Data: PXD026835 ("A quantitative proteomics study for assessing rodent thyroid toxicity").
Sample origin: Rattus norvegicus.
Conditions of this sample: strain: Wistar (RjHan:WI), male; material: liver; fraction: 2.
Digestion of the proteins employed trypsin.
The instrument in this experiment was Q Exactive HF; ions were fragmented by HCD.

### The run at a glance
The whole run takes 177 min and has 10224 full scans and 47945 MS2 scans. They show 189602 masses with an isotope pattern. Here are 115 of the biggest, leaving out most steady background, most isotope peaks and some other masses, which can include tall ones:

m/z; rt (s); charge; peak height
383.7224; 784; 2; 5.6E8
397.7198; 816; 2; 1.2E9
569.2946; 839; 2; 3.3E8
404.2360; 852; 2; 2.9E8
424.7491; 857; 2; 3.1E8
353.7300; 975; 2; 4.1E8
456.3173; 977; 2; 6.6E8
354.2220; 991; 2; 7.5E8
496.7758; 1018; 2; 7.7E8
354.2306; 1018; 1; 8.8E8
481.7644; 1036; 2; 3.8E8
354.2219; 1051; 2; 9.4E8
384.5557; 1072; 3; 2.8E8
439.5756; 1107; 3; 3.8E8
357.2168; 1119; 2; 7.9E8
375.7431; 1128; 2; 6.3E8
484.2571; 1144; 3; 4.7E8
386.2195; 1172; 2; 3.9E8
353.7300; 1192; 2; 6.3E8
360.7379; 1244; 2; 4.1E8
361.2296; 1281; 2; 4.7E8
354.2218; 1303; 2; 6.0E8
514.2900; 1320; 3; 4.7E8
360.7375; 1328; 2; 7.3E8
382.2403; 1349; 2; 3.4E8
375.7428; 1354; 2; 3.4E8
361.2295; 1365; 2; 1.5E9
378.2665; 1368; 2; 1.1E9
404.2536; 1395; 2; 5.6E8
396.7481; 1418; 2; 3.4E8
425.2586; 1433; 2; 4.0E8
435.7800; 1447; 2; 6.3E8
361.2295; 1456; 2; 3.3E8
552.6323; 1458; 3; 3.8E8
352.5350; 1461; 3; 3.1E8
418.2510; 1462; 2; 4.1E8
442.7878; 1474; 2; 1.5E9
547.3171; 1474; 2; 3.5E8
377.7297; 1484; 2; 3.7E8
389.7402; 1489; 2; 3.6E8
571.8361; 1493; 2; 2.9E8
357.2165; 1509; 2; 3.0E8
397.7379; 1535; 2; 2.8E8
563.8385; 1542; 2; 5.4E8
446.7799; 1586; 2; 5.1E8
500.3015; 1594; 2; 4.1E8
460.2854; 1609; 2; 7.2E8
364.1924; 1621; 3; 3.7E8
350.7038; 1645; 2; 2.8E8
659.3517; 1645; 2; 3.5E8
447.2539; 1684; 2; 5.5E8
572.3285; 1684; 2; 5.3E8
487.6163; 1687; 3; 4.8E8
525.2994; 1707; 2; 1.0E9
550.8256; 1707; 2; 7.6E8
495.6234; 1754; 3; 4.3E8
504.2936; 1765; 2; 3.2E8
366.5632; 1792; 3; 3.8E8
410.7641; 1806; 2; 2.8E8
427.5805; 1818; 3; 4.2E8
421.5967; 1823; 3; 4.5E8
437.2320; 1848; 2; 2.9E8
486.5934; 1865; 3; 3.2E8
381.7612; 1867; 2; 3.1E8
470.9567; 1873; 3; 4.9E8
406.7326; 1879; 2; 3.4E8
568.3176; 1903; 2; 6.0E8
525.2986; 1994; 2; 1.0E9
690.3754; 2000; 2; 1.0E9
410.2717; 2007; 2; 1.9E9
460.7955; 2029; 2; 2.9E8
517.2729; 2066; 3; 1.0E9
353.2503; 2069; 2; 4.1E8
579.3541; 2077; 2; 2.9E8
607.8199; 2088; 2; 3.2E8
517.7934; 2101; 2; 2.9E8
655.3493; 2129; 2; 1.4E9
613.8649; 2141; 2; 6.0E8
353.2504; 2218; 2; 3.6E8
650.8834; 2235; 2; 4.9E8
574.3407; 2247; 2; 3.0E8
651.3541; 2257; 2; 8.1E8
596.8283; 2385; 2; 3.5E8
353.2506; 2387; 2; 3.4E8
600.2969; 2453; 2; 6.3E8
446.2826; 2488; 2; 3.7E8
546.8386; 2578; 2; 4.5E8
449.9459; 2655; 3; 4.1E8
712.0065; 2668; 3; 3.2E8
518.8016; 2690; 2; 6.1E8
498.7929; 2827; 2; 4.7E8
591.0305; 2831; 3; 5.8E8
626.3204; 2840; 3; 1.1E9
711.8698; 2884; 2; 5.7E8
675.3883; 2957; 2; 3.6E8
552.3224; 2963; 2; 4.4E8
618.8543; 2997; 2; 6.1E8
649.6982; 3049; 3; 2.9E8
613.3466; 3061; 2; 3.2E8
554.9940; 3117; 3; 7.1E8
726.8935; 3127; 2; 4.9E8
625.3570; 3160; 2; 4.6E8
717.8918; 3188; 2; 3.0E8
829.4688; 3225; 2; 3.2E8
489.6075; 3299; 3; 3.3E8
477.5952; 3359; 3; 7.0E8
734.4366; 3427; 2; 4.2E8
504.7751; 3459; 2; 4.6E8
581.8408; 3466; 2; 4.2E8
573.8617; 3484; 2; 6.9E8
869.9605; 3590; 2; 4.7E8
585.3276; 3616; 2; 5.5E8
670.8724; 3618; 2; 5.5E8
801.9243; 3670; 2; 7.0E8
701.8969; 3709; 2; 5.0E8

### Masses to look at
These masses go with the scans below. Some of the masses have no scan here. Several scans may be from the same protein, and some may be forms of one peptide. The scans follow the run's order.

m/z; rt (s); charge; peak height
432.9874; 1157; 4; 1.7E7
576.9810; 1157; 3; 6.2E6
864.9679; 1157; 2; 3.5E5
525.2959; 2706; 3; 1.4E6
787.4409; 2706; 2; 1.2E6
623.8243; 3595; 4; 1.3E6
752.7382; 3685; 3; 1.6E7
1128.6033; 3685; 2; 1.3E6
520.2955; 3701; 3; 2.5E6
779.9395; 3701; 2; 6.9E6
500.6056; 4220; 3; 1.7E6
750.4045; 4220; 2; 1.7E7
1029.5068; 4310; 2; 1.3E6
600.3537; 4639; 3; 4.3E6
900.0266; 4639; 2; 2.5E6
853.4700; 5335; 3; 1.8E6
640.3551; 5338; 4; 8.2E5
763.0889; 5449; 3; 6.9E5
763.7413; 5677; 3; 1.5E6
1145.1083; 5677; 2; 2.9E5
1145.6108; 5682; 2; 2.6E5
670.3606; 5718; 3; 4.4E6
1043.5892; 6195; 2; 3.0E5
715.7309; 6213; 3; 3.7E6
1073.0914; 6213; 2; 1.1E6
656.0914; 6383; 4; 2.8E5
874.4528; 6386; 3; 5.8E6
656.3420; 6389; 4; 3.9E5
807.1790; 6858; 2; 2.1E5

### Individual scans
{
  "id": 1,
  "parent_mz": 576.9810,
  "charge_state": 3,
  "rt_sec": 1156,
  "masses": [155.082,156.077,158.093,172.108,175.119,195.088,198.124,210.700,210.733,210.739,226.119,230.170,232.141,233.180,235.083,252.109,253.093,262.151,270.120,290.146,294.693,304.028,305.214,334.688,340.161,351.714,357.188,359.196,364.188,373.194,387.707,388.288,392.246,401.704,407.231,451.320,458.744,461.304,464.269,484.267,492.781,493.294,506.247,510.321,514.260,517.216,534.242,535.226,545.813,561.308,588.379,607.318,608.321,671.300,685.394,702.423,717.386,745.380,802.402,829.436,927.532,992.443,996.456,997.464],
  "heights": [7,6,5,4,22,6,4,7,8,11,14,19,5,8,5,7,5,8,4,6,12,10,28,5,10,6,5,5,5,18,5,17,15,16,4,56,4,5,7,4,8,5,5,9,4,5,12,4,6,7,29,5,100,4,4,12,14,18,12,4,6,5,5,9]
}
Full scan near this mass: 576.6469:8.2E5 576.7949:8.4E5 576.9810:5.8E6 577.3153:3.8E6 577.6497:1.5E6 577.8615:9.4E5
Explained peaks: 608.321: b3 | 451.320: y1 | 588.379: y2 | 305.214: whole tag | 373.194: b4²⁺ | 745.380: b4 | 401.704: b5²⁺ | 392.246: b1 | 226.119: internal PQ | 717.386: a4 | 702.423: y3 | 802.402: b5 | 294.693: y2²⁺ | 340.161: internal PQN | 492.781: y6²⁺ | 155.082: internal GP | 252.109: internal NH | 561.308: y7²⁺ | 464.269: y5²⁺ | 195.088: internal HG | 927.532: y5 | 351.714: y3²⁺ | 253.093: internal DH | 493.294: b2 | 364.188: b4-H2O²⁺ | 685.394: y3-NH3 | 514.260: b7²⁺ | 198.124: internal PQ-CO | 407.231: y4-NH3²⁺ | 484.267: y6-NH3²⁺
Rank 1: [TMTpro]-STDHGPQNHK[TMTpro] (0.99)

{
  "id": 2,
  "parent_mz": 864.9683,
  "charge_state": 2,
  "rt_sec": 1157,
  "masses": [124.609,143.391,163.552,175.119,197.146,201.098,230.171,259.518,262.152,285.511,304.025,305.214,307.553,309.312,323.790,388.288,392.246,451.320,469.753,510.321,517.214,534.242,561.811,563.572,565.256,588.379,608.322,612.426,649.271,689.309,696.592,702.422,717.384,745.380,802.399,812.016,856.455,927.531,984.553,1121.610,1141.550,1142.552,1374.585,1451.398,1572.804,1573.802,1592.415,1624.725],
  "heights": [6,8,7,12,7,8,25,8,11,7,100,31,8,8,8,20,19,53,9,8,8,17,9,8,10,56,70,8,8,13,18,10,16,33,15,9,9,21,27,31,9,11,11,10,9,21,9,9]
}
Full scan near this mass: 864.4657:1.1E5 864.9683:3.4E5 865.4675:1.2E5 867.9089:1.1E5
The same neutral mass as scan 1, at another charge and at about the same time. Shared peaks include scan 1's b1, b3, b4, b5, y1, y2, y3 and y5.
Explained peaks: 608.322: b3 | 588.379: y2 | 451.320: y1 | 745.380: b4 | 305.214: whole tag | 1121.610: y7 | 984.553: y6 | 927.531: y5 | 392.246: b1 | 717.384: a4 | 802.399: b5 | 1142.552: b8 M+1 | 702.422: y3 | 1141.550: b8 | 856.455: parent-NH3²⁺
Rank 1: [TMTpro]-STDHGPQNHK[TMTpro] (0.99)

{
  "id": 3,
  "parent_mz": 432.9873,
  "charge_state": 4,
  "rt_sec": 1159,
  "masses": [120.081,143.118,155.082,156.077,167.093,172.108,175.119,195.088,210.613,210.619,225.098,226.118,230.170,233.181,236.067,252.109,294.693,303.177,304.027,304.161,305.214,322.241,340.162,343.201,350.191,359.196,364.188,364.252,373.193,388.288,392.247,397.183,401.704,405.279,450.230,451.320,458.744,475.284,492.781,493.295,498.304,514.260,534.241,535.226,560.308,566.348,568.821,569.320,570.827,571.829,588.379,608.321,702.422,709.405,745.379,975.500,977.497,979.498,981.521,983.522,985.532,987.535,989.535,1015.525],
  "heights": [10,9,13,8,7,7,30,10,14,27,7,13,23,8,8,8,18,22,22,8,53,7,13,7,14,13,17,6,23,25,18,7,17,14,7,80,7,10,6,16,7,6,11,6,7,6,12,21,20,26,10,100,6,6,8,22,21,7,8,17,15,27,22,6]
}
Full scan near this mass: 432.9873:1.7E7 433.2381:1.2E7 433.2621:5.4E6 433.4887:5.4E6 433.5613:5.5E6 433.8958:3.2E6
The same neutral mass as scan 1, in a different charge state and at about the same time. Recurring here: that scan's b4²⁺, b5²⁺, b7²⁺, y1, y2, y2²⁺, y3 and y6²⁺.
Explained peaks: 608.321: b3 | 451.320: y1 | 305.214: whole tag | 373.193: b4²⁺ | 392.247: b1 | 294.693: y2²⁺ | 401.704: b5²⁺ | 364.188: b4-H2O²⁺ | 493.295: b2 | 340.162: internal PQN | 475.284: b2-H2O | 588.379: y2 | 745.379: b4 | 450.230: b6²⁺ | 343.201: y3-NH3²⁺ | 397.183: internal GPQN | 702.422: y3 | 364.252: a1 | 492.781: y6²⁺ | 514.260: b7²⁺
Rank 1: [TMTpro]-STDHGPQNHK[TMTpro] (0.99)

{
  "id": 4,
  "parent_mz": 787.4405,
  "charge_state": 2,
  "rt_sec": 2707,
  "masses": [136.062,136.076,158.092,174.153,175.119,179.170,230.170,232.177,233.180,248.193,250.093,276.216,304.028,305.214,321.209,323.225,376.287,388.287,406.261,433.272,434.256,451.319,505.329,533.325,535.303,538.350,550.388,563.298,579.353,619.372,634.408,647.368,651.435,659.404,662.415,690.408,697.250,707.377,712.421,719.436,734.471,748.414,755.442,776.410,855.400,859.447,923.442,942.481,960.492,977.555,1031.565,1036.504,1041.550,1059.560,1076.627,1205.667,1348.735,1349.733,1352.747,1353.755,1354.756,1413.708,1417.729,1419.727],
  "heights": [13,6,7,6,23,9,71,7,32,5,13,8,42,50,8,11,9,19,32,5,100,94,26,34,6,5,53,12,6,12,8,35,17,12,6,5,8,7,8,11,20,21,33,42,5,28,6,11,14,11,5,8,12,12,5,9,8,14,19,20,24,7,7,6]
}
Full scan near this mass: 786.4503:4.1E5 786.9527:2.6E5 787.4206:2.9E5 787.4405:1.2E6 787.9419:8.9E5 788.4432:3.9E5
Explained peaks: 434.256: b1 | 451.319: y1 | 550.388: y2 | 305.214: whole tag | 776.410: b4 | 647.368: b3 | 533.325: b2 | 755.442: parent-CH4SO²⁺ | 406.261: a1 | 859.447: b5-CH4SO | 505.329: a2 | 748.414: a4 | 734.471: y4-CH4SO | 651.435: y3 | 960.492: b6-CH4SO | 619.372: a3 | 1041.550: y6 | 1059.560: b7-CH4SO | 977.555: y6-CH4SO | 634.408: y3-NH3 | 923.442: b5 | 1076.627: y7-CH4SO
Rank 1: [TMTpro]-EVNEM[Oxidation]TVK[TMTpro] (0.99)

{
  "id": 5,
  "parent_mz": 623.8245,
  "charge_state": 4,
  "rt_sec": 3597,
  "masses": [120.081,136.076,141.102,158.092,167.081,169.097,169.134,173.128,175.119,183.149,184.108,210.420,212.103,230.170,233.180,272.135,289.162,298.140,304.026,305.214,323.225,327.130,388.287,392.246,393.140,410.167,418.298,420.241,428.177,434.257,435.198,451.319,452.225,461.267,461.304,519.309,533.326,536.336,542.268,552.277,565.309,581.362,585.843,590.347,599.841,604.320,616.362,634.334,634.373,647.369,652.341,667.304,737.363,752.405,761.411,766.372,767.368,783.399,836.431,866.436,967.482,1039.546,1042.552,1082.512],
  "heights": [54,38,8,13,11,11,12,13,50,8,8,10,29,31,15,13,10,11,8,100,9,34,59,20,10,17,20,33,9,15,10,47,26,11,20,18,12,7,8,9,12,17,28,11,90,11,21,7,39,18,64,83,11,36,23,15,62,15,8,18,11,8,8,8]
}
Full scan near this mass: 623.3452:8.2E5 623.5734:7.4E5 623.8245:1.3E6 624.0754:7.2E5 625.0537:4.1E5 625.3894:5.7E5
Explained peaks: 305.214: whole tag | 599.841: b5²⁺ | 667.304: b3 | 652.341: y5 | 767.368: y6 | 175.119: y1 | 136.076: immonium Y | 327.130: internal PND | 452.225: y3 | 392.246: b1 | 866.436: y7 | 766.372: b4 | 272.135: y2-NH3 | 158.092: y1-NH3 | 565.309: y4 | 967.482: y8 | 435.198: y3-NH3 | 289.162: y2 | 552.277: b2 | 428.177: internal PNDT | 1082.512: y9 | 634.334: y5-H2O
Rank 1: [TMTpro]-SC[Carbamidomethyl]DVK[TMTpro]PNDTVDSLYNR selected as M+1 (0.99)

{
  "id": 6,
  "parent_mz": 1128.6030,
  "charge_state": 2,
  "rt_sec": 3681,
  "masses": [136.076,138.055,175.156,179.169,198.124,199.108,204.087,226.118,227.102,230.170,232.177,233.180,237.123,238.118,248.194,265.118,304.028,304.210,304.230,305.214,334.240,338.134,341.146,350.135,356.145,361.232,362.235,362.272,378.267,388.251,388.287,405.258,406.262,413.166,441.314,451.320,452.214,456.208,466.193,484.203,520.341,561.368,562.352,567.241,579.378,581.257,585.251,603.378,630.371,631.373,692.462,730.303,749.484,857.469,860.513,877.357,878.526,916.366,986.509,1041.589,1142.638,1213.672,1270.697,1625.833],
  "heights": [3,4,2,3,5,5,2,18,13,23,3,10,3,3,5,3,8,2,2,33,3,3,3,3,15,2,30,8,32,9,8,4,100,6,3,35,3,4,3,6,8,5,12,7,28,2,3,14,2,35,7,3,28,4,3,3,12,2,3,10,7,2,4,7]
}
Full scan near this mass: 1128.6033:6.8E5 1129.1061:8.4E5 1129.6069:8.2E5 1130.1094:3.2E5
Explained peaks: 406.262: b1 | 631.373: b3 | 451.320: y1 | 305.214: whole tag | 378.267: a1 | 579.378: y2 | 749.484: y4 | 226.118: internal PQ | 356.145: internal PEE | 603.378: a3 | 227.102: internal PE | 562.352: y2-NH3 | 878.526: y5 | 1041.589: y6 | 1625.833: y12 | 1142.638: y7 | 692.462: y3 | 413.166: internal PEEG | 484.203: internal QPEE | 561.368: y2-H2O | 198.124: internal PQ-CO | 199.108: internal PE-CO | 1270.697: y9 | 857.469: b5 | 986.509: b6 | 585.251: internal PEEGAT | 136.076: immonium Y | 860.513: y5-H2O | 265.118: internal TY | 452.214: internal PQPE | 237.123: internal TY-CO | 350.135: internal YEG | 338.134: internal PEE-H2O | 581.257: internal PQPEE | 1213.672: y8
Rank 1: [TMTpro]-TPQPEEGATYEGIQK[TMTpro] (0.99)

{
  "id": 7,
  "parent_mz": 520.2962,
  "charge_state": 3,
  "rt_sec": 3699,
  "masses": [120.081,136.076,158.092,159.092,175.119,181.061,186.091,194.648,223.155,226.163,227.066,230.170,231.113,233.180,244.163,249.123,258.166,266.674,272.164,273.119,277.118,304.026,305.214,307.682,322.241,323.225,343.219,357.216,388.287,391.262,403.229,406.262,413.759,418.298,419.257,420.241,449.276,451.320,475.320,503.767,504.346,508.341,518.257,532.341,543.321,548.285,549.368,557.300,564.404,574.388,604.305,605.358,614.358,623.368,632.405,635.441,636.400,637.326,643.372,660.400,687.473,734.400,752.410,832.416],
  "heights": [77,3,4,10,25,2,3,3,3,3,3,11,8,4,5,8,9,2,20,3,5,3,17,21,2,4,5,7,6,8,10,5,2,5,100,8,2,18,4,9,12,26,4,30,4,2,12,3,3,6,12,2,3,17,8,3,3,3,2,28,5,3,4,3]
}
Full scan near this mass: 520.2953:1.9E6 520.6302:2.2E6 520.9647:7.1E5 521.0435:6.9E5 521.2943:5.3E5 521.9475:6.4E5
Explained peaks: 419.257: b1 | 120.081: immonium F | 532.341: b2 | 660.400: b3 | 508.341: y2 | 451.320: y1 | 623.368: y3 | 305.214: whole tag | 504.346: a2 | 249.123: internal FE-CO | 632.405: a3 | 391.262: a1 | 277.118: internal FE | 518.257: internal LQFE | 752.410: y4 | 734.400: y4-H2O | 226.163: y1²⁺ | 605.358: y3-H2O | 643.372: b3-NH3
Rank 1: [TMTpro]-NLQFEDGK[TMTpro] (0.99)

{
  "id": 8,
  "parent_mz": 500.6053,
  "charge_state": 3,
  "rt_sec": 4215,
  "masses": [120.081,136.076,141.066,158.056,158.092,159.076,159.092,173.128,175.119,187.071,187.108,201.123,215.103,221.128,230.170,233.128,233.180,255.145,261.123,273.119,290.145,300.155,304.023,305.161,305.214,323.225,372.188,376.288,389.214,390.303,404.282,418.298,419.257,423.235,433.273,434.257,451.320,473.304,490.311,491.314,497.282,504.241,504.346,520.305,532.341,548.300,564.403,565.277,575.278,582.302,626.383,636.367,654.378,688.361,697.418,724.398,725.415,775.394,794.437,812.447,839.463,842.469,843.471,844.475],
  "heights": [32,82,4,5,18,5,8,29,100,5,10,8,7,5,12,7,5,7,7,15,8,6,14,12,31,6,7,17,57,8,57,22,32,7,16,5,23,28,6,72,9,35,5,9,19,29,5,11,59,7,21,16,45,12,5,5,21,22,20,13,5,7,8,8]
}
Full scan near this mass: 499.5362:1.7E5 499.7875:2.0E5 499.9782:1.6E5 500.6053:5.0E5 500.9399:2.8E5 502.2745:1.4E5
Explained peaks: 175.119: y1 | 136.076: immonium Y | 491.314: b2 | 575.278: y5 | 389.214: y3 | 404.282: b1 | 654.378: b3 | 504.241: y4 | 305.214: whole tag | 173.128: internal SL-CO | 473.304: b2-H2O | 775.394: y7 | 725.415: b4 | 626.383: a3 | 794.437: b5-H2O | 158.092: y1-NH3 | 376.288: a1 | 636.367: b3-H2O | 273.119: y2-NH3 | 812.447: b5 | 688.361: y6 | 187.108: internal DV-CO | 201.123: internal SL | 290.145: y2 | 215.103: internal DV | 372.188: y3-NH3 | 300.155: internal LAD | 159.076: internal AS | 697.418: a4 | 187.071: internal AD | 141.066: internal AS-H2O
Rank 1: [TMTpro]-VSYASLADVDR (0.99)

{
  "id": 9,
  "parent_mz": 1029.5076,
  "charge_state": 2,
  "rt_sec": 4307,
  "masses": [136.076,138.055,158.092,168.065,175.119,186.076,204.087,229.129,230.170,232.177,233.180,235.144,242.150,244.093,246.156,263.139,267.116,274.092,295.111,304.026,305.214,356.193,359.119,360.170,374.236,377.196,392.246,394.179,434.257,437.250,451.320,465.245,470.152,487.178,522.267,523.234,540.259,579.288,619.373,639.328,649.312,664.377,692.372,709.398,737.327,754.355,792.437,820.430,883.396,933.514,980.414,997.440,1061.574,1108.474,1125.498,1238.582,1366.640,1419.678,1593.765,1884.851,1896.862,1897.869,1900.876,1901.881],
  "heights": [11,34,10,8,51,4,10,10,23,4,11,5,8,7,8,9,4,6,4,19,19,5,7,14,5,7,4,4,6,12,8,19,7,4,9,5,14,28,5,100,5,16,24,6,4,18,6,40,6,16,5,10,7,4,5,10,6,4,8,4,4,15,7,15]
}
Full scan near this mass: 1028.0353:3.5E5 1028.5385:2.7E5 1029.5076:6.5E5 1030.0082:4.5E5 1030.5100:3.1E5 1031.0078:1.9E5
Explained peaks: 639.328: y5 | 175.119: y1 | 820.430: b5 | 579.288: b3 | 692.372: b4 | 305.214: whole tag | 465.245: b1 | 754.355: y6 | 664.377: a4 | 933.514: b6 | 540.259: y4 | 360.170: y3-NH3 | 437.250: a1 | 136.076: immonium Y | 229.129: y2-NH3 | 997.440: y8 | 1238.582: y10 | 158.092: y1-NH3 | 263.139: internal VY | 522.267: b2 | 242.150: internal LQ | 246.156: y2 | 1593.765: y14 | 377.196: y3 | 1061.574: b7 | 244.093: internal NE | 359.119: internal NED | 792.437: a5 | 1366.640: y11 | 883.396: y7 | 523.234: y4-NH3 | 1125.498: y9 | 980.414: y8-NH3 | 235.144: internal VY-CO | 356.193: internal LQN | 295.111: internal YM | 267.116: internal YM-CO | 737.327: y6-NH3 | 487.178: internal QNED | 394.179: internal VYM | 1419.678: b10 | 1108.474: y9-NH3
Rank 1: [TMTpro]-C[Carbamidomethyl]GGLQLQNEDVYMAR (0.99)

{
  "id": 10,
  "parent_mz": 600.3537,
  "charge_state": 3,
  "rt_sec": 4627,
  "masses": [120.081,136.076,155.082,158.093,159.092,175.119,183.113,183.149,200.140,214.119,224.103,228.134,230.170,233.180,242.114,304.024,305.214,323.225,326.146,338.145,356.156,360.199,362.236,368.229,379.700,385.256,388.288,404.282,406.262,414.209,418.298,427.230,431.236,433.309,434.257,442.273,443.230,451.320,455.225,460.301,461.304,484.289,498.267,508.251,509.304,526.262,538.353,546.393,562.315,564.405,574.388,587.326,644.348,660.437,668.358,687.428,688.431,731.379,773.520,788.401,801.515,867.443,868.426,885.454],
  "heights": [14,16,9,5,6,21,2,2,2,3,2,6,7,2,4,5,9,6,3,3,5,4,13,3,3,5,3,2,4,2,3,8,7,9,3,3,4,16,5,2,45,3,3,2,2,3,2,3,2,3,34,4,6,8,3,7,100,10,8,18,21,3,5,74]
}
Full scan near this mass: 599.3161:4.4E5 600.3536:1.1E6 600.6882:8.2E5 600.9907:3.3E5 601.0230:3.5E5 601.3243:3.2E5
Explained peaks: 688.431: b4 | 885.454: y10 | 461.304: b2 | 574.388: b3 | 175.119: y1 | 801.515: b5 | 788.401: y9 | 362.236: b1 | 731.379: y8 | 433.309: a2 | 305.214: whole tag | 155.082: internal PG | 660.437: a4 | 773.520: a5 | 431.236: y4 | 644.348: y7 | 228.134: internal IN | 868.426: y10-NH3 | 455.225: internal PGSGGV | 158.093: y1-NH3 | 356.156: internal PGSGG | 587.326: y6 | 242.114: internal PGS | 443.230: y10²⁺ | 360.199: y3 | 867.443: y10-H2O | 546.393: a3 | 214.119: internal GGV | 414.209: y4-NH3 | 200.140: internal IN-CO | 224.103: internal PGS-H2O
Rank 1: [TMTpro]-GVINIIPGSGGVAGQR (0.99)

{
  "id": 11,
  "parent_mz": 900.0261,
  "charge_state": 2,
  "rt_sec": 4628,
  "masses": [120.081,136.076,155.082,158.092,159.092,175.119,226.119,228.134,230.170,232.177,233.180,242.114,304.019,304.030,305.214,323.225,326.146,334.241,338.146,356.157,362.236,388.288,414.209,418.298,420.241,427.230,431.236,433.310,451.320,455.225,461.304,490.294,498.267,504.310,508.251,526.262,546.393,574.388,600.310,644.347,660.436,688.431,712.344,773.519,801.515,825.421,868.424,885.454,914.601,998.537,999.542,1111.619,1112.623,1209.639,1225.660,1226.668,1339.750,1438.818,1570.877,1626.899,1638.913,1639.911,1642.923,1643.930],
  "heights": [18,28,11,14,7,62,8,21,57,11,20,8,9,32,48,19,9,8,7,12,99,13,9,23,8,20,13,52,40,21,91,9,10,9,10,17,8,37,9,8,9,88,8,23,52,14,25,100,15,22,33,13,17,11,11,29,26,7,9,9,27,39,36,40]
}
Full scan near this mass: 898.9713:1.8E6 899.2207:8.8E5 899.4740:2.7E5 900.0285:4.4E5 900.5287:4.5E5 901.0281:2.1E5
Same neutral mass as scan 10, at another charge and at about the same time. Recurring here: that scan's b2, b3, b4, b5, y1, y4, y7 and y10.
Explained peaks: 885.454: y10 | 362.236: b1 | 461.304: b2 | 688.431: b4 | 175.119: y1 | 801.515: b5 | 433.310: a2 | 305.214: whole tag | 574.388: b3 | 868.424: y10-NH3 | 773.519: a5 | 998.537: y11 | 455.225: internal PGSGGV | 228.134: internal IN | 1112.623: y12 M+1 | 914.601: b6 | 158.092: y1-NH3 | 431.236: y4 | 1111.619: y12 | 356.157: internal PGSGG | 1225.660: y13 | 155.082: internal PG | 414.209: y4-NH3 | 660.436: a4 | 334.241: a1 | 644.347: y7 | 546.393: a3 | 242.114: internal PGS
Rank 1: [TMTpro]-GVINIIPGSGGVAGQR (0.99)

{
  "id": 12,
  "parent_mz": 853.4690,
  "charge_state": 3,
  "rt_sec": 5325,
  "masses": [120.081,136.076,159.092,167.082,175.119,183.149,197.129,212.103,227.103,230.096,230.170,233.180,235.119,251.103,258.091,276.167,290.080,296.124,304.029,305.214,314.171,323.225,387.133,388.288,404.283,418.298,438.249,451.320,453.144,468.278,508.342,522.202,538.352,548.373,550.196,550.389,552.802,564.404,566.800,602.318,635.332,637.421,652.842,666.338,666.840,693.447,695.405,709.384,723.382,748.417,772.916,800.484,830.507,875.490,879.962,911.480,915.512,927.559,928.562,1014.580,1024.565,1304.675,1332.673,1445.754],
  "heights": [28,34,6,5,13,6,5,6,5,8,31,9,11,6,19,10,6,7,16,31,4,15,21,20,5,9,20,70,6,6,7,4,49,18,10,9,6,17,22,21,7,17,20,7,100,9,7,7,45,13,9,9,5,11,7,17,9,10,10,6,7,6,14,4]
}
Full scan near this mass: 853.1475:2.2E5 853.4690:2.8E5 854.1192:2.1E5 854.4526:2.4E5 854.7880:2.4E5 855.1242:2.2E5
Explained peaks: 666.840: b9²⁺ | 451.320: y1 | 538.352: y2 | 723.382: b10²⁺ | 136.076: immonium Y | 305.214: whole tag | 566.800: b7²⁺ | 602.318: b8²⁺ | 438.249: b5²⁺ | 637.421: y3 | 1332.673: b9 | 875.490: b5 | 418.298: b1 | 915.512: y5 | 772.916: b11²⁺ | 800.484: y4 | 879.962: b13²⁺ | 1014.580: y6 | 1304.675: a9 | 1445.754: b10 | 314.171: internal AEL
Rank 1: [TMTpro]-LRGEDQEAELVVDYVSK[TMTpro] (0.99)

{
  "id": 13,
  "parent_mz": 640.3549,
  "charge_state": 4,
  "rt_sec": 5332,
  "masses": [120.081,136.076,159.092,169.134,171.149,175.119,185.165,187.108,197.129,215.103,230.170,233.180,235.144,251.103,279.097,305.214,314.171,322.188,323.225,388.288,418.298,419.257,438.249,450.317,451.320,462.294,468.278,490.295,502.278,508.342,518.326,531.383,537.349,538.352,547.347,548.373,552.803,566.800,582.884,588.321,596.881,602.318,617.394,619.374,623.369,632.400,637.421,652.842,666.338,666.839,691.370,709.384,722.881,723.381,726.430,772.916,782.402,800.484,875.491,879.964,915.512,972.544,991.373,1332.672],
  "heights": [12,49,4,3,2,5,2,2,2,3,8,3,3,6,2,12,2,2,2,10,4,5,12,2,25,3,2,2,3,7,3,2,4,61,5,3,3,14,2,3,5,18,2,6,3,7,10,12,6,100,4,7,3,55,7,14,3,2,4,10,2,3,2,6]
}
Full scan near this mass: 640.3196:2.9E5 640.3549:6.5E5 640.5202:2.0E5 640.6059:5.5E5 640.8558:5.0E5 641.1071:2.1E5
The same neutral mass as scan 12, in a different charge state and at about the same time. Recurring here: scan 12's b10²⁺, b11²⁺, b13²⁺, y1, y2, y3, y4 and y5.
Explained peaks: 666.839: b9²⁺ | 538.352: y2 | 723.381: b10²⁺ | 136.076: immonium Y | 451.320: y1 | 602.318: b8²⁺ | 566.800: b7²⁺ | 772.916: b11²⁺ | 438.249: b5²⁺ | 305.214: whole tag | 879.964: b13²⁺ | 637.421: y3 | 1332.672: b9 | 251.103: internal DY-CO | 875.491: b5 | 418.298: b1 | 502.278: b6²⁺ | 215.103: internal VD | 314.171: internal AEL | 279.097: internal DY | 800.484: y4 | 187.108: internal VS | 915.512: y5
Rank 1: [TMTpro]-LRGEDQEAELVVDYVSK[TMTpro] (0.99)

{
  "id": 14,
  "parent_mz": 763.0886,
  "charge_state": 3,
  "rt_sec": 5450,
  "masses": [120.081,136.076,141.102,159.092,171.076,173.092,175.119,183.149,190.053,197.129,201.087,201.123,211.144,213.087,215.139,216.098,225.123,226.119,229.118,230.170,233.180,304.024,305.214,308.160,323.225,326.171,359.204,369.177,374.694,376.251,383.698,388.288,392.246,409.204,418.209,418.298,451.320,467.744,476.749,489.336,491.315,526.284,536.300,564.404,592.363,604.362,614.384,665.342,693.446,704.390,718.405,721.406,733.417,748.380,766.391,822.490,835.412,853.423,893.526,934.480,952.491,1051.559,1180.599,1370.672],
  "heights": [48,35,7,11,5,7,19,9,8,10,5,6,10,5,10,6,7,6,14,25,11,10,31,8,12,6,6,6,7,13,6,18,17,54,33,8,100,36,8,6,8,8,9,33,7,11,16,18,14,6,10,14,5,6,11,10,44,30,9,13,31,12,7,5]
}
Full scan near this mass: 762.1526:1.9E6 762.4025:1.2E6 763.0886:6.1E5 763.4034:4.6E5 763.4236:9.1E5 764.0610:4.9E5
Explained peaks: 451.320: y1 | 835.412: b6-H2O | 564.404: y2 | 952.491: b7 | 305.214: whole tag | 853.423: b6 | 665.342: b4 | 392.246: b1 | 693.446: y3 | 934.480: b7-H2O | 1051.559: b8 | 766.391: b5 | 822.490: y4 | 893.526: y5 | 536.300: b3 | 1180.599: b9 | 748.380: b5-H2O
Rank 1: [TMTpro]-SSGETSVVELTAEELK[TMTpro] (0.99)

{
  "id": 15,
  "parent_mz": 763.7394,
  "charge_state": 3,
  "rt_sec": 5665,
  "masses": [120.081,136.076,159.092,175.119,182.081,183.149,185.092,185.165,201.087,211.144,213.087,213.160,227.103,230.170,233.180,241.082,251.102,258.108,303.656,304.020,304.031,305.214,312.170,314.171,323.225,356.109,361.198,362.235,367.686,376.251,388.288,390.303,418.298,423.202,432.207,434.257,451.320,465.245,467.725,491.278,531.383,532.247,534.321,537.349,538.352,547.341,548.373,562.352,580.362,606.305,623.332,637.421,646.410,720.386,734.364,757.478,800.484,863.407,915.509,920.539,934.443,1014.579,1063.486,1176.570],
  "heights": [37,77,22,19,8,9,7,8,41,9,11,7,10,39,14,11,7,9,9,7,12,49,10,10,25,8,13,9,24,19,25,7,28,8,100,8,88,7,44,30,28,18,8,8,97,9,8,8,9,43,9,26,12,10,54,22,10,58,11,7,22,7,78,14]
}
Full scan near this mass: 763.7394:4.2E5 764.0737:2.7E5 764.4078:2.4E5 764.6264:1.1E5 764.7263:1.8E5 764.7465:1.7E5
Against scan 12, this peptide measures about 269.19 Da lighter. The peaks in common include that scan's y1, y2, y3, y4, y5 and y6. Shifted by that mass: scan 12's b5 to 606.305 (b3 here), b9 to 1063.486 (b7 here), b10 to 1176.570 (b8 here).
Explained peaks: 538.352: y2 | 451.320: y1 | 1063.486: b7 | 136.076: immonium Y | 863.407: b5 | 734.364: b4 | 305.214: whole tag | 606.305: b3 | 201.087: internal EA | 491.278: b2 | 637.421: y3 | 934.443: b6 | 1176.570: b8 | 915.509: y5 | 800.484: y4 | 314.171: internal AEL | 258.108: internal QE | 362.235: b1 | 185.165: internal LV-CO | 213.160: internal LV | 1014.579: y6
Rank 1: [TMTpro]-GEDQEAELVVDYVSK[TMTpro] (0.99)

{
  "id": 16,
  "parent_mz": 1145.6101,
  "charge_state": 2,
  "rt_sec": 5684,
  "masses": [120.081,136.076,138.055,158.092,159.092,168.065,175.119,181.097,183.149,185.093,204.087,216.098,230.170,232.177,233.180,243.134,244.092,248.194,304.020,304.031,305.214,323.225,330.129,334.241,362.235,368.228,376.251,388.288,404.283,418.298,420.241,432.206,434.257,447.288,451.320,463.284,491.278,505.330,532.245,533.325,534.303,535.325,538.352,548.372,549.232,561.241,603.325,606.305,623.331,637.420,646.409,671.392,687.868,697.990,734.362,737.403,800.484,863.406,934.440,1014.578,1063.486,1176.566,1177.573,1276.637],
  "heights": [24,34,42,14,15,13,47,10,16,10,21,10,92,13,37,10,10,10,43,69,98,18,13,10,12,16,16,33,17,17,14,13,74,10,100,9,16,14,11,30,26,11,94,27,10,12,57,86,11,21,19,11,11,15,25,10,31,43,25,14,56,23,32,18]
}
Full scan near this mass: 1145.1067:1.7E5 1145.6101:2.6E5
Explained peaks: 451.320: y1 | 305.214: whole tag | 538.352: y2 | 606.305: b3 | 1063.486: b7 | 863.406: b5 | 136.076: immonium Y | 1177.573: b8 M+1 | 800.484: y4 | 934.440: b6 | 734.362: b4 | 1176.566: b8 | 637.420: y3 | 491.278: b2 | 1014.578: y6 | 330.129: internal EAE | 362.235: b1 | 334.241: a1 | 463.284: a2
Rank 1: [TMTpro]-GEDQEAELVVDYVSK[TMTpro] selected as M+1 (0.99)

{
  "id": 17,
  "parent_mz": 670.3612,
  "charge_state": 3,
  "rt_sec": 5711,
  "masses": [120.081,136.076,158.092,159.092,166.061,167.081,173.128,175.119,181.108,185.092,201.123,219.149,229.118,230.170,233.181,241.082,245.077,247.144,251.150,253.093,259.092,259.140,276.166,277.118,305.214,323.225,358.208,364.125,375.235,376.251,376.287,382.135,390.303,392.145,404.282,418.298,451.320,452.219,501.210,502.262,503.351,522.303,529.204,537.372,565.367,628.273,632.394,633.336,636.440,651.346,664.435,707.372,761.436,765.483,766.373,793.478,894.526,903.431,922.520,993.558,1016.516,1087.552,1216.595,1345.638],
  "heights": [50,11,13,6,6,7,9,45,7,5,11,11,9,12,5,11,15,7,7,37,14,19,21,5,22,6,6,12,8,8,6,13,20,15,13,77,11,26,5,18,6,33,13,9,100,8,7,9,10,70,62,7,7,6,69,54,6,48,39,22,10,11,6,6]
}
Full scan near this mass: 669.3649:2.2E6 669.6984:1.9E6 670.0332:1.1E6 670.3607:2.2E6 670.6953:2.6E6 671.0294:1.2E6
Explained peaks: 565.367: b2 | 418.298: b1 | 651.346: y5 | 766.373: y6 | 664.435: b3 | 793.478: b4 | 120.081: immonium F | 903.431: y7 | 175.119: y1 | 922.520: b5 | 253.093: internal HD | 522.303: y4 | 452.219: y7²⁺ | 993.558: b6 | 305.214: whole tag | 276.166: y2 | 390.303: a1 | 259.140: y2-NH3 | 245.077: internal DE | 392.145: internal DEF | 259.092: internal EE | 382.135: internal HDE | 529.204: internal HDEF | 158.092: y1-NH3 | 364.125: internal HDE-H2O | 201.123: internal VT | 241.082: internal EE-H2O | 1087.552: y9 | 219.149: internal FV-CO | 636.440: a3 | 1016.516: y8 | 173.128: internal VT-CO | 633.336: y5-H2O | 537.372: a2 | 229.118: internal VE | 375.235: y3 | 251.150: internal IH | 247.144: internal FV | 1345.638: y11 | 894.526: a5 | 358.208: y3-NH3 | 765.483: a4 | 1216.595: y10 | 277.118: internal EF
Rank 1: [TMTpro]-LFVEEAIHDEFVTR (0.99)

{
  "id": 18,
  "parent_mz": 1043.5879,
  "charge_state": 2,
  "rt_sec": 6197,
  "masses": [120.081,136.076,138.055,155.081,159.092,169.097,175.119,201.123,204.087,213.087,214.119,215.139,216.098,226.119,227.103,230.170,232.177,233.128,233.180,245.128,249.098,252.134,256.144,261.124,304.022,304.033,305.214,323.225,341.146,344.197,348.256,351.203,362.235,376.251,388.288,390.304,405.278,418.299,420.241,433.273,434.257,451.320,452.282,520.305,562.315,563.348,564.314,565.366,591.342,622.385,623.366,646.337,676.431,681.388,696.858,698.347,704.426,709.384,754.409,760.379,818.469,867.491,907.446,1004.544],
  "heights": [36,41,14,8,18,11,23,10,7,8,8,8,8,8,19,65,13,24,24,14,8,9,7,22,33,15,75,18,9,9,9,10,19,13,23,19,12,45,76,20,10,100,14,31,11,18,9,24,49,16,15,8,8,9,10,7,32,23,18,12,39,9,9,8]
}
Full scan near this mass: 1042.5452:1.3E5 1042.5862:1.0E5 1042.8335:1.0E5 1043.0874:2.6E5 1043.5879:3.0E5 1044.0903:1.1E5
Explained peaks: 451.320: y1 | 305.214: whole tag | 591.342: b4 | 818.469: b6 | 704.426: b5 | 520.305: b3 | 433.273: b2 | 362.235: b1 | 159.092: immonium W | 563.348: a4 | 754.409: y4 | 623.366: y3 | 405.278: a2 | 867.491: y5 | 1004.544: b7 | 676.431: a5
Rank 1: [TMTpro]-GASAINWTLIMGDK[TMTpro] selected as M+1 (0.99)

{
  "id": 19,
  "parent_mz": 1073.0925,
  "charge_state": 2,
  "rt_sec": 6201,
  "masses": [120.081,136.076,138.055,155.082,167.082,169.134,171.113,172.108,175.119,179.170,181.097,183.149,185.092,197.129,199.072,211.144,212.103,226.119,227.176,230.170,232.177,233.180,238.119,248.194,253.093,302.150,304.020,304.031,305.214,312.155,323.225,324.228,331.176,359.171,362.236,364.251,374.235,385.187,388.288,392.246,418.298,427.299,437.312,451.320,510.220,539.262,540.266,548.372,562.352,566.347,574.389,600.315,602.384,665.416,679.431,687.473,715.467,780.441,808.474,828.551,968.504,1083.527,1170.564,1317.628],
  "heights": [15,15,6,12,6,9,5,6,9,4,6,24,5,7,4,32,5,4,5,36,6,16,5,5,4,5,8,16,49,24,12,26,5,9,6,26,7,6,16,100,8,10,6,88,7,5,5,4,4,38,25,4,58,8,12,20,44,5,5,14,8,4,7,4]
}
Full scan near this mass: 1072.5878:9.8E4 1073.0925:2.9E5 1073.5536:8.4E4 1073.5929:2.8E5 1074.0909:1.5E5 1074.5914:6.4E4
Explained peaks: 392.246: b1 | 451.320: y1 | 602.384: b3 | 305.214: whole tag | 715.467: b4 | 566.347: y2 | 211.144: internal PL | 324.228: internal PLI | 364.251: a1 | 574.389: a3 | 183.149: internal PL-CO | 687.473: a4 | 120.081: immonium F | 828.551: b5 | 679.431: y3 | 968.504: y5 | 1170.564: y7 | 437.312: internal PLII | 808.474: y4 | 227.176: internal LI | 1083.527: y6 | 1317.628: y8
Rank 1: [TMTpro]-SPLIIFSDC[Carbamidomethyl]ELDK[TMTpro] (0.99)

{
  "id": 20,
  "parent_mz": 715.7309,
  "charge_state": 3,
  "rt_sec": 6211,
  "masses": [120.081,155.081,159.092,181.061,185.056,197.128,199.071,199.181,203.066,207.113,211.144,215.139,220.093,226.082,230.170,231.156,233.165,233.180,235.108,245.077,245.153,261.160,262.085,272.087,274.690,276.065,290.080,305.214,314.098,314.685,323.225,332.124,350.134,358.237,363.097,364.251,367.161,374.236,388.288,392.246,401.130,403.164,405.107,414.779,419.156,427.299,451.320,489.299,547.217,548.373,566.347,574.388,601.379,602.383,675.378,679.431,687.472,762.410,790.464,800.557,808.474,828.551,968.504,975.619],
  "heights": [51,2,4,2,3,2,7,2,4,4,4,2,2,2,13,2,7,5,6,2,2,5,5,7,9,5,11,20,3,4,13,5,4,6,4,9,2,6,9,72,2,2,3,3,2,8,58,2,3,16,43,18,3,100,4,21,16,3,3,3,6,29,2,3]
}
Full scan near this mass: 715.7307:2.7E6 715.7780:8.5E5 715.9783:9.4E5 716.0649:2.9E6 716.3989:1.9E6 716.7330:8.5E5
Same neutral mass as scan 19, at another charge and at about the same time. Shared peaks include scan 19's b1, b3, b5, y1, y2, y3, y4 and y5.
Explained peaks: 602.383: b3 | 392.246: b1 | 451.320: y1 | 120.081: immonium F | 566.347: y2 | 828.551: b5 | 679.431: y3 | 305.214: whole tag | 574.388: a3 | 290.080: internal C[Carbamidomethyl]E | 364.251: a1 | 233.165: internal IF-CO | 235.108: internal FS | 808.474: y4 | 276.065: internal DC[Carbamidomethyl] | 332.124: internal FSD-H2O | 262.085: internal C[Carbamidomethyl]E-CO | 261.160: internal IF | 363.097: internal SDC[Carbamidomethyl] | 207.113: internal FS-CO | 211.144: internal PL | 350.134: internal FSD | 203.066: internal SD | 405.107: internal DC[Carbamidomethyl]E | 975.619: b6 | 800.557: a5 | 185.056: internal SD-H2O | 790.464: y4-H2O | 968.504: y5 | 403.164: internal C[Carbamidomethyl]EL | 489.299: b2
Rank 1: [TMTpro]-SPLIIFSDC[Carbamidomethyl]ELDK[TMTpro] (0.99)

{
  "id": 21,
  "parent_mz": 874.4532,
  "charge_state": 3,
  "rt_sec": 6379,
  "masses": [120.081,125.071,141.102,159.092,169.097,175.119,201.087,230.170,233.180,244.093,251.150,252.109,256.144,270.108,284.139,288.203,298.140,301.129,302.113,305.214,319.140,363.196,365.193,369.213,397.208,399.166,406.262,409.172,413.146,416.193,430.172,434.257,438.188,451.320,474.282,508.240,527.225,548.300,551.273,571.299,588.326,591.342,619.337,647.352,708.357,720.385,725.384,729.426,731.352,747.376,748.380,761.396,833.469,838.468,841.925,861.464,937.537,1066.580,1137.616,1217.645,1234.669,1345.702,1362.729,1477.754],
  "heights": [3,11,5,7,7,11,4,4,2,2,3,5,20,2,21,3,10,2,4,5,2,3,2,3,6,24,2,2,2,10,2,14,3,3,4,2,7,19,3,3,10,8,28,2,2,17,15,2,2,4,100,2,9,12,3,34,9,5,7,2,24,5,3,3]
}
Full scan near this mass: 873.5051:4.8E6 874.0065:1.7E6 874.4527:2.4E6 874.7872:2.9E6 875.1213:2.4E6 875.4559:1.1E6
Explained peaks: 748.380: b4 | 861.464: b5 | 619.337: b3 | 399.166: internal PWD | 1234.669: y10 | 284.139: internal PW | 256.144: internal PW-CO | 548.300: b2 | 720.385: a4 | 725.384: y5 | 434.257: b1 | 838.468: y6 | 175.119: y1 | 298.140: internal PAE | 588.326: y4 | 937.537: y7 | 833.469: a5 | 591.342: a3 | 169.097: internal PA | 159.092: immonium W | 527.225: internal PWDQ | 1137.616: y9 | 397.208: internal PAEV | 1066.580: y8 | 305.214: whole tag | 141.102: internal PA-CO | 252.109: internal HN | 1345.702: y11-NH3 | 201.087: internal AE | 474.282: y3 | 302.113: internal WD | 251.150: internal LH | 288.203: y2 | 363.196: y5²⁺ | 551.273: internal LHNW | 571.299: y4-NH3 | 1362.729: y11 | 1477.754: y12 | 438.188: internal HNW | 708.357: y5-NH3 | 731.352: b4-NH3 | 647.352: internal PAEVLH | 430.172: internal WDQ | 365.193: internal LHN | 406.262: a1 | 301.129: internal NW | 244.093: internal DQ | 1217.645: y10-NH3
Rank 1: [TMTpro]-ENAEIPWDQPAEVLHNWIR (0.99)

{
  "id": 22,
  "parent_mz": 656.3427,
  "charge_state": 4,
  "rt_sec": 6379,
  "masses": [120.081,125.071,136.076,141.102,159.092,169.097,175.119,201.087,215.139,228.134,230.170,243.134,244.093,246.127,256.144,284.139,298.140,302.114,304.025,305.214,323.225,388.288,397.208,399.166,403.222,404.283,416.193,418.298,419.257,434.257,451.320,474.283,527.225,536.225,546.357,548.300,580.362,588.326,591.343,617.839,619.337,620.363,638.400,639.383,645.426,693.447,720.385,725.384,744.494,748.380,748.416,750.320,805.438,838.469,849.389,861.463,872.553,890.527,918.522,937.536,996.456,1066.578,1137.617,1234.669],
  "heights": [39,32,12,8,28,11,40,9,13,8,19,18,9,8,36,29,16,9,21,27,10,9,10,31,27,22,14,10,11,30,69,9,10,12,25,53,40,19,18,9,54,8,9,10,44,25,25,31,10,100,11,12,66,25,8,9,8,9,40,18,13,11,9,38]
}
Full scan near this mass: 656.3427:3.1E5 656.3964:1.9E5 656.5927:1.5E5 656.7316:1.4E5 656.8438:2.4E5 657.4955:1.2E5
Explained peaks: 748.380: b4 | 619.337: b3 | 548.300: b2 | 175.119: y1 | 1234.669: y10 | 725.384: y5 | 399.166: internal PWD | 434.257: b1 | 159.092: immonium W | 305.214: whole tag | 838.469: y6 | 720.385: a4 | 588.326: y4 | 591.343: a3 | 937.536: y7 | 298.140: internal PAE | 1066.578: y8 | 527.225: internal PWDQ | 397.208: internal PAEV | 861.463: b5 | 1137.617: y9 | 474.283: y3 | 617.839: y10²⁺
Rank 1: [TMTpro]-ENAEIPWDQPAEVLHNWIR selected as M+1 (0.99)

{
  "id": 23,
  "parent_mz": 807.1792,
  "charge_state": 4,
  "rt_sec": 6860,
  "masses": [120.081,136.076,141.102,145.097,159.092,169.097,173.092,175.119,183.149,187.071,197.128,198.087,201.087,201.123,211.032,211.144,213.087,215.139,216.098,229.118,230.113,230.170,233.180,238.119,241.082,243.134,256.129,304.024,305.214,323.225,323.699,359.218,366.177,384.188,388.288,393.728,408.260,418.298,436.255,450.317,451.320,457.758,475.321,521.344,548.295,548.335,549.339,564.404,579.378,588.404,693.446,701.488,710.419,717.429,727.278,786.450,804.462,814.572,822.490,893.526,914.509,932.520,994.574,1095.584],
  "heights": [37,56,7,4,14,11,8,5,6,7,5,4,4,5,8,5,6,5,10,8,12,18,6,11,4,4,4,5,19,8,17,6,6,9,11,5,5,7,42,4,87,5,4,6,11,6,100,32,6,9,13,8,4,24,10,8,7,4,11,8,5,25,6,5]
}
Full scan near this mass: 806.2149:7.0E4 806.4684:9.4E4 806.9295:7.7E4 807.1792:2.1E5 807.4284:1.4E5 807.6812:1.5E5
Explained peaks: 549.339: b2 | 451.320: y1 | 136.076: immonium Y | 436.255: b1 | 120.081: immonium F | 564.404: y2 | 932.520: b6 | 717.429: b4 | 305.214: whole tag | 693.446: y3 | 238.119: internal PAS-H2O | 822.490: y4 | 169.097: internal PA | 216.098: internal SQ | 384.188: internal PASQ | 893.526: y5 | 786.450: b5-H2O | 229.118: internal VE | 173.092: internal TA | 141.102: internal PA-CO | 804.462: b5 | 187.071: internal GE | 183.149: internal IP-CO | 521.344: a2 | 994.574: y6 | 215.139: internal LT | 197.128: internal LT-H2O | 1095.584: b7 | 914.509: b6-H2O | 201.123: internal VE-CO | 408.260: a1 | 211.144: internal IP | 243.134: internal EL | 198.087: internal SQ-H2O | 201.087: internal AE | 145.097: internal TA-CO | 256.129: internal PAS
Rank 1: [TMTpro]-MIPASQYFSSGETSVVELTAEELK[TMTpro] selected as M+1 (0.99)

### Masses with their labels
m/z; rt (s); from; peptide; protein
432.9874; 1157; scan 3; [TMTpro]-STDHGPQNHK[TMTpro]; Aldh1l2
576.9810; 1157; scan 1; [TMTpro]-STDHGPQNHK[TMTpro]; Aldh1l2
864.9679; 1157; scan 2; [TMTpro]-STDHGPQNHK[TMTpro]; Aldh1l2
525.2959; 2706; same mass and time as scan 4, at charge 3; [TMTpro]-EVNEM[Oxidation]TVK[TMTpro]; Aldh1l2
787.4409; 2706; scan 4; [TMTpro]-EVNEM[Oxidation]TVK[TMTpro]; Aldh1l2
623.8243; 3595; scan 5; [TMTpro]-SC[Carbamidomethyl]DVK[TMTpro]PNDTVDSLYNR selected as M+1; Aldh1l2
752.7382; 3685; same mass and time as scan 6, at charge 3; [TMTpro]-TPQPEEGATYEGIQK[TMTpro]; Aldh1l2
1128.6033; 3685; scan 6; [TMTpro]-TPQPEEGATYEGIQK[TMTpro]; Aldh1l2
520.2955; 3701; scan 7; [TMTpro]-NLQFEDGK[TMTpro]; Aldh1l2
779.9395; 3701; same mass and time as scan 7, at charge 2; [TMTpro]-NLQFEDGK[TMTpro]; Aldh1l2
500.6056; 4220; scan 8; [TMTpro]-VSYASLADVDR; Aldh1l2
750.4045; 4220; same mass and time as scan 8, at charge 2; [TMTpro]-VSYASLADVDR; Aldh1l2
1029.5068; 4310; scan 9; [TMTpro]-C[Carbamidomethyl]GGLQLQNEDVYMAR; Aldh1l2
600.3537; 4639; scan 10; [TMTpro]-GVINIIPGSGGVAGQR; Aldh1l2
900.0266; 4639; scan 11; [TMTpro]-GVINIIPGSGGVAGQR; Aldh1l2
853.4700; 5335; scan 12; [TMTpro]-LRGEDQEAELVVDYVSK[TMTpro]; Aldh1l2
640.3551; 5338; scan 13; [TMTpro]-LRGEDQEAELVVDYVSK[TMTpro]; Aldh1l2
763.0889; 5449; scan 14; [TMTpro]-SSGETSVVELTAEELK[TMTpro]; Aldh1l2
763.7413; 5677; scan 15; [TMTpro]-GEDQEAELVVDYVSK[TMTpro]; Aldh1l2
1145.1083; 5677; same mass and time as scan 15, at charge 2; [TMTpro]-GEDQEAELVVDYVSK[TMTpro]; Aldh1l2
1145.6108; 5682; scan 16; [TMTpro]-GEDQEAELVVDYVSK[TMTpro] selected as M+1; Aldh1l2
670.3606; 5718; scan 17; [TMTpro]-LFVEEAIHDEFVTR; Aldh1l2
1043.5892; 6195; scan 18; [TMTpro]-GASAINWTLIMGDK[TMTpro] selected as M+1; Aldh1l2
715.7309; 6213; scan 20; [TMTpro]-SPLIIFSDC[Carbamidomethyl]ELDK[TMTpro]; Aldh1l2
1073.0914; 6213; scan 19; [TMTpro]-SPLIIFSDC[Carbamidomethyl]ELDK[TMTpro]; Aldh1l2
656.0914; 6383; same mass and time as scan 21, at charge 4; [TMTpro]-ENAEIPWDQPAEVLHNWIR; Aldh1l2
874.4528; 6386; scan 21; [TMTpro]-ENAEIPWDQPAEVLHNWIR; Aldh1l2
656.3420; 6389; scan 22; [TMTpro]-ENAEIPWDQPAEVLHNWIR selected as M+1; Aldh1l2
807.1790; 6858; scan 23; [TMTpro]-MIPASQYFSSGETSVVELTAEELK[TMTpro] selected as M+1; Aldh1l2

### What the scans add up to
- Scans 1, 2, 3, 4, 5, 6, 7, 8, 9, 10, 11, 12, 13, 14, 15, 16, 17, 18, 19, 20, 21, 22 and 23: 16 peptides of 10-formyltetrahydrofolate dehydrogenase (Aldh1l2, A0A8I5ZRH3). These scans cover residues 137-150, 173-188, 213-227, 229-247, 312-343, 389-403, 416-440, 474-484, 642-657, 699-711, 734-747 and 764-773 of its 923 residues.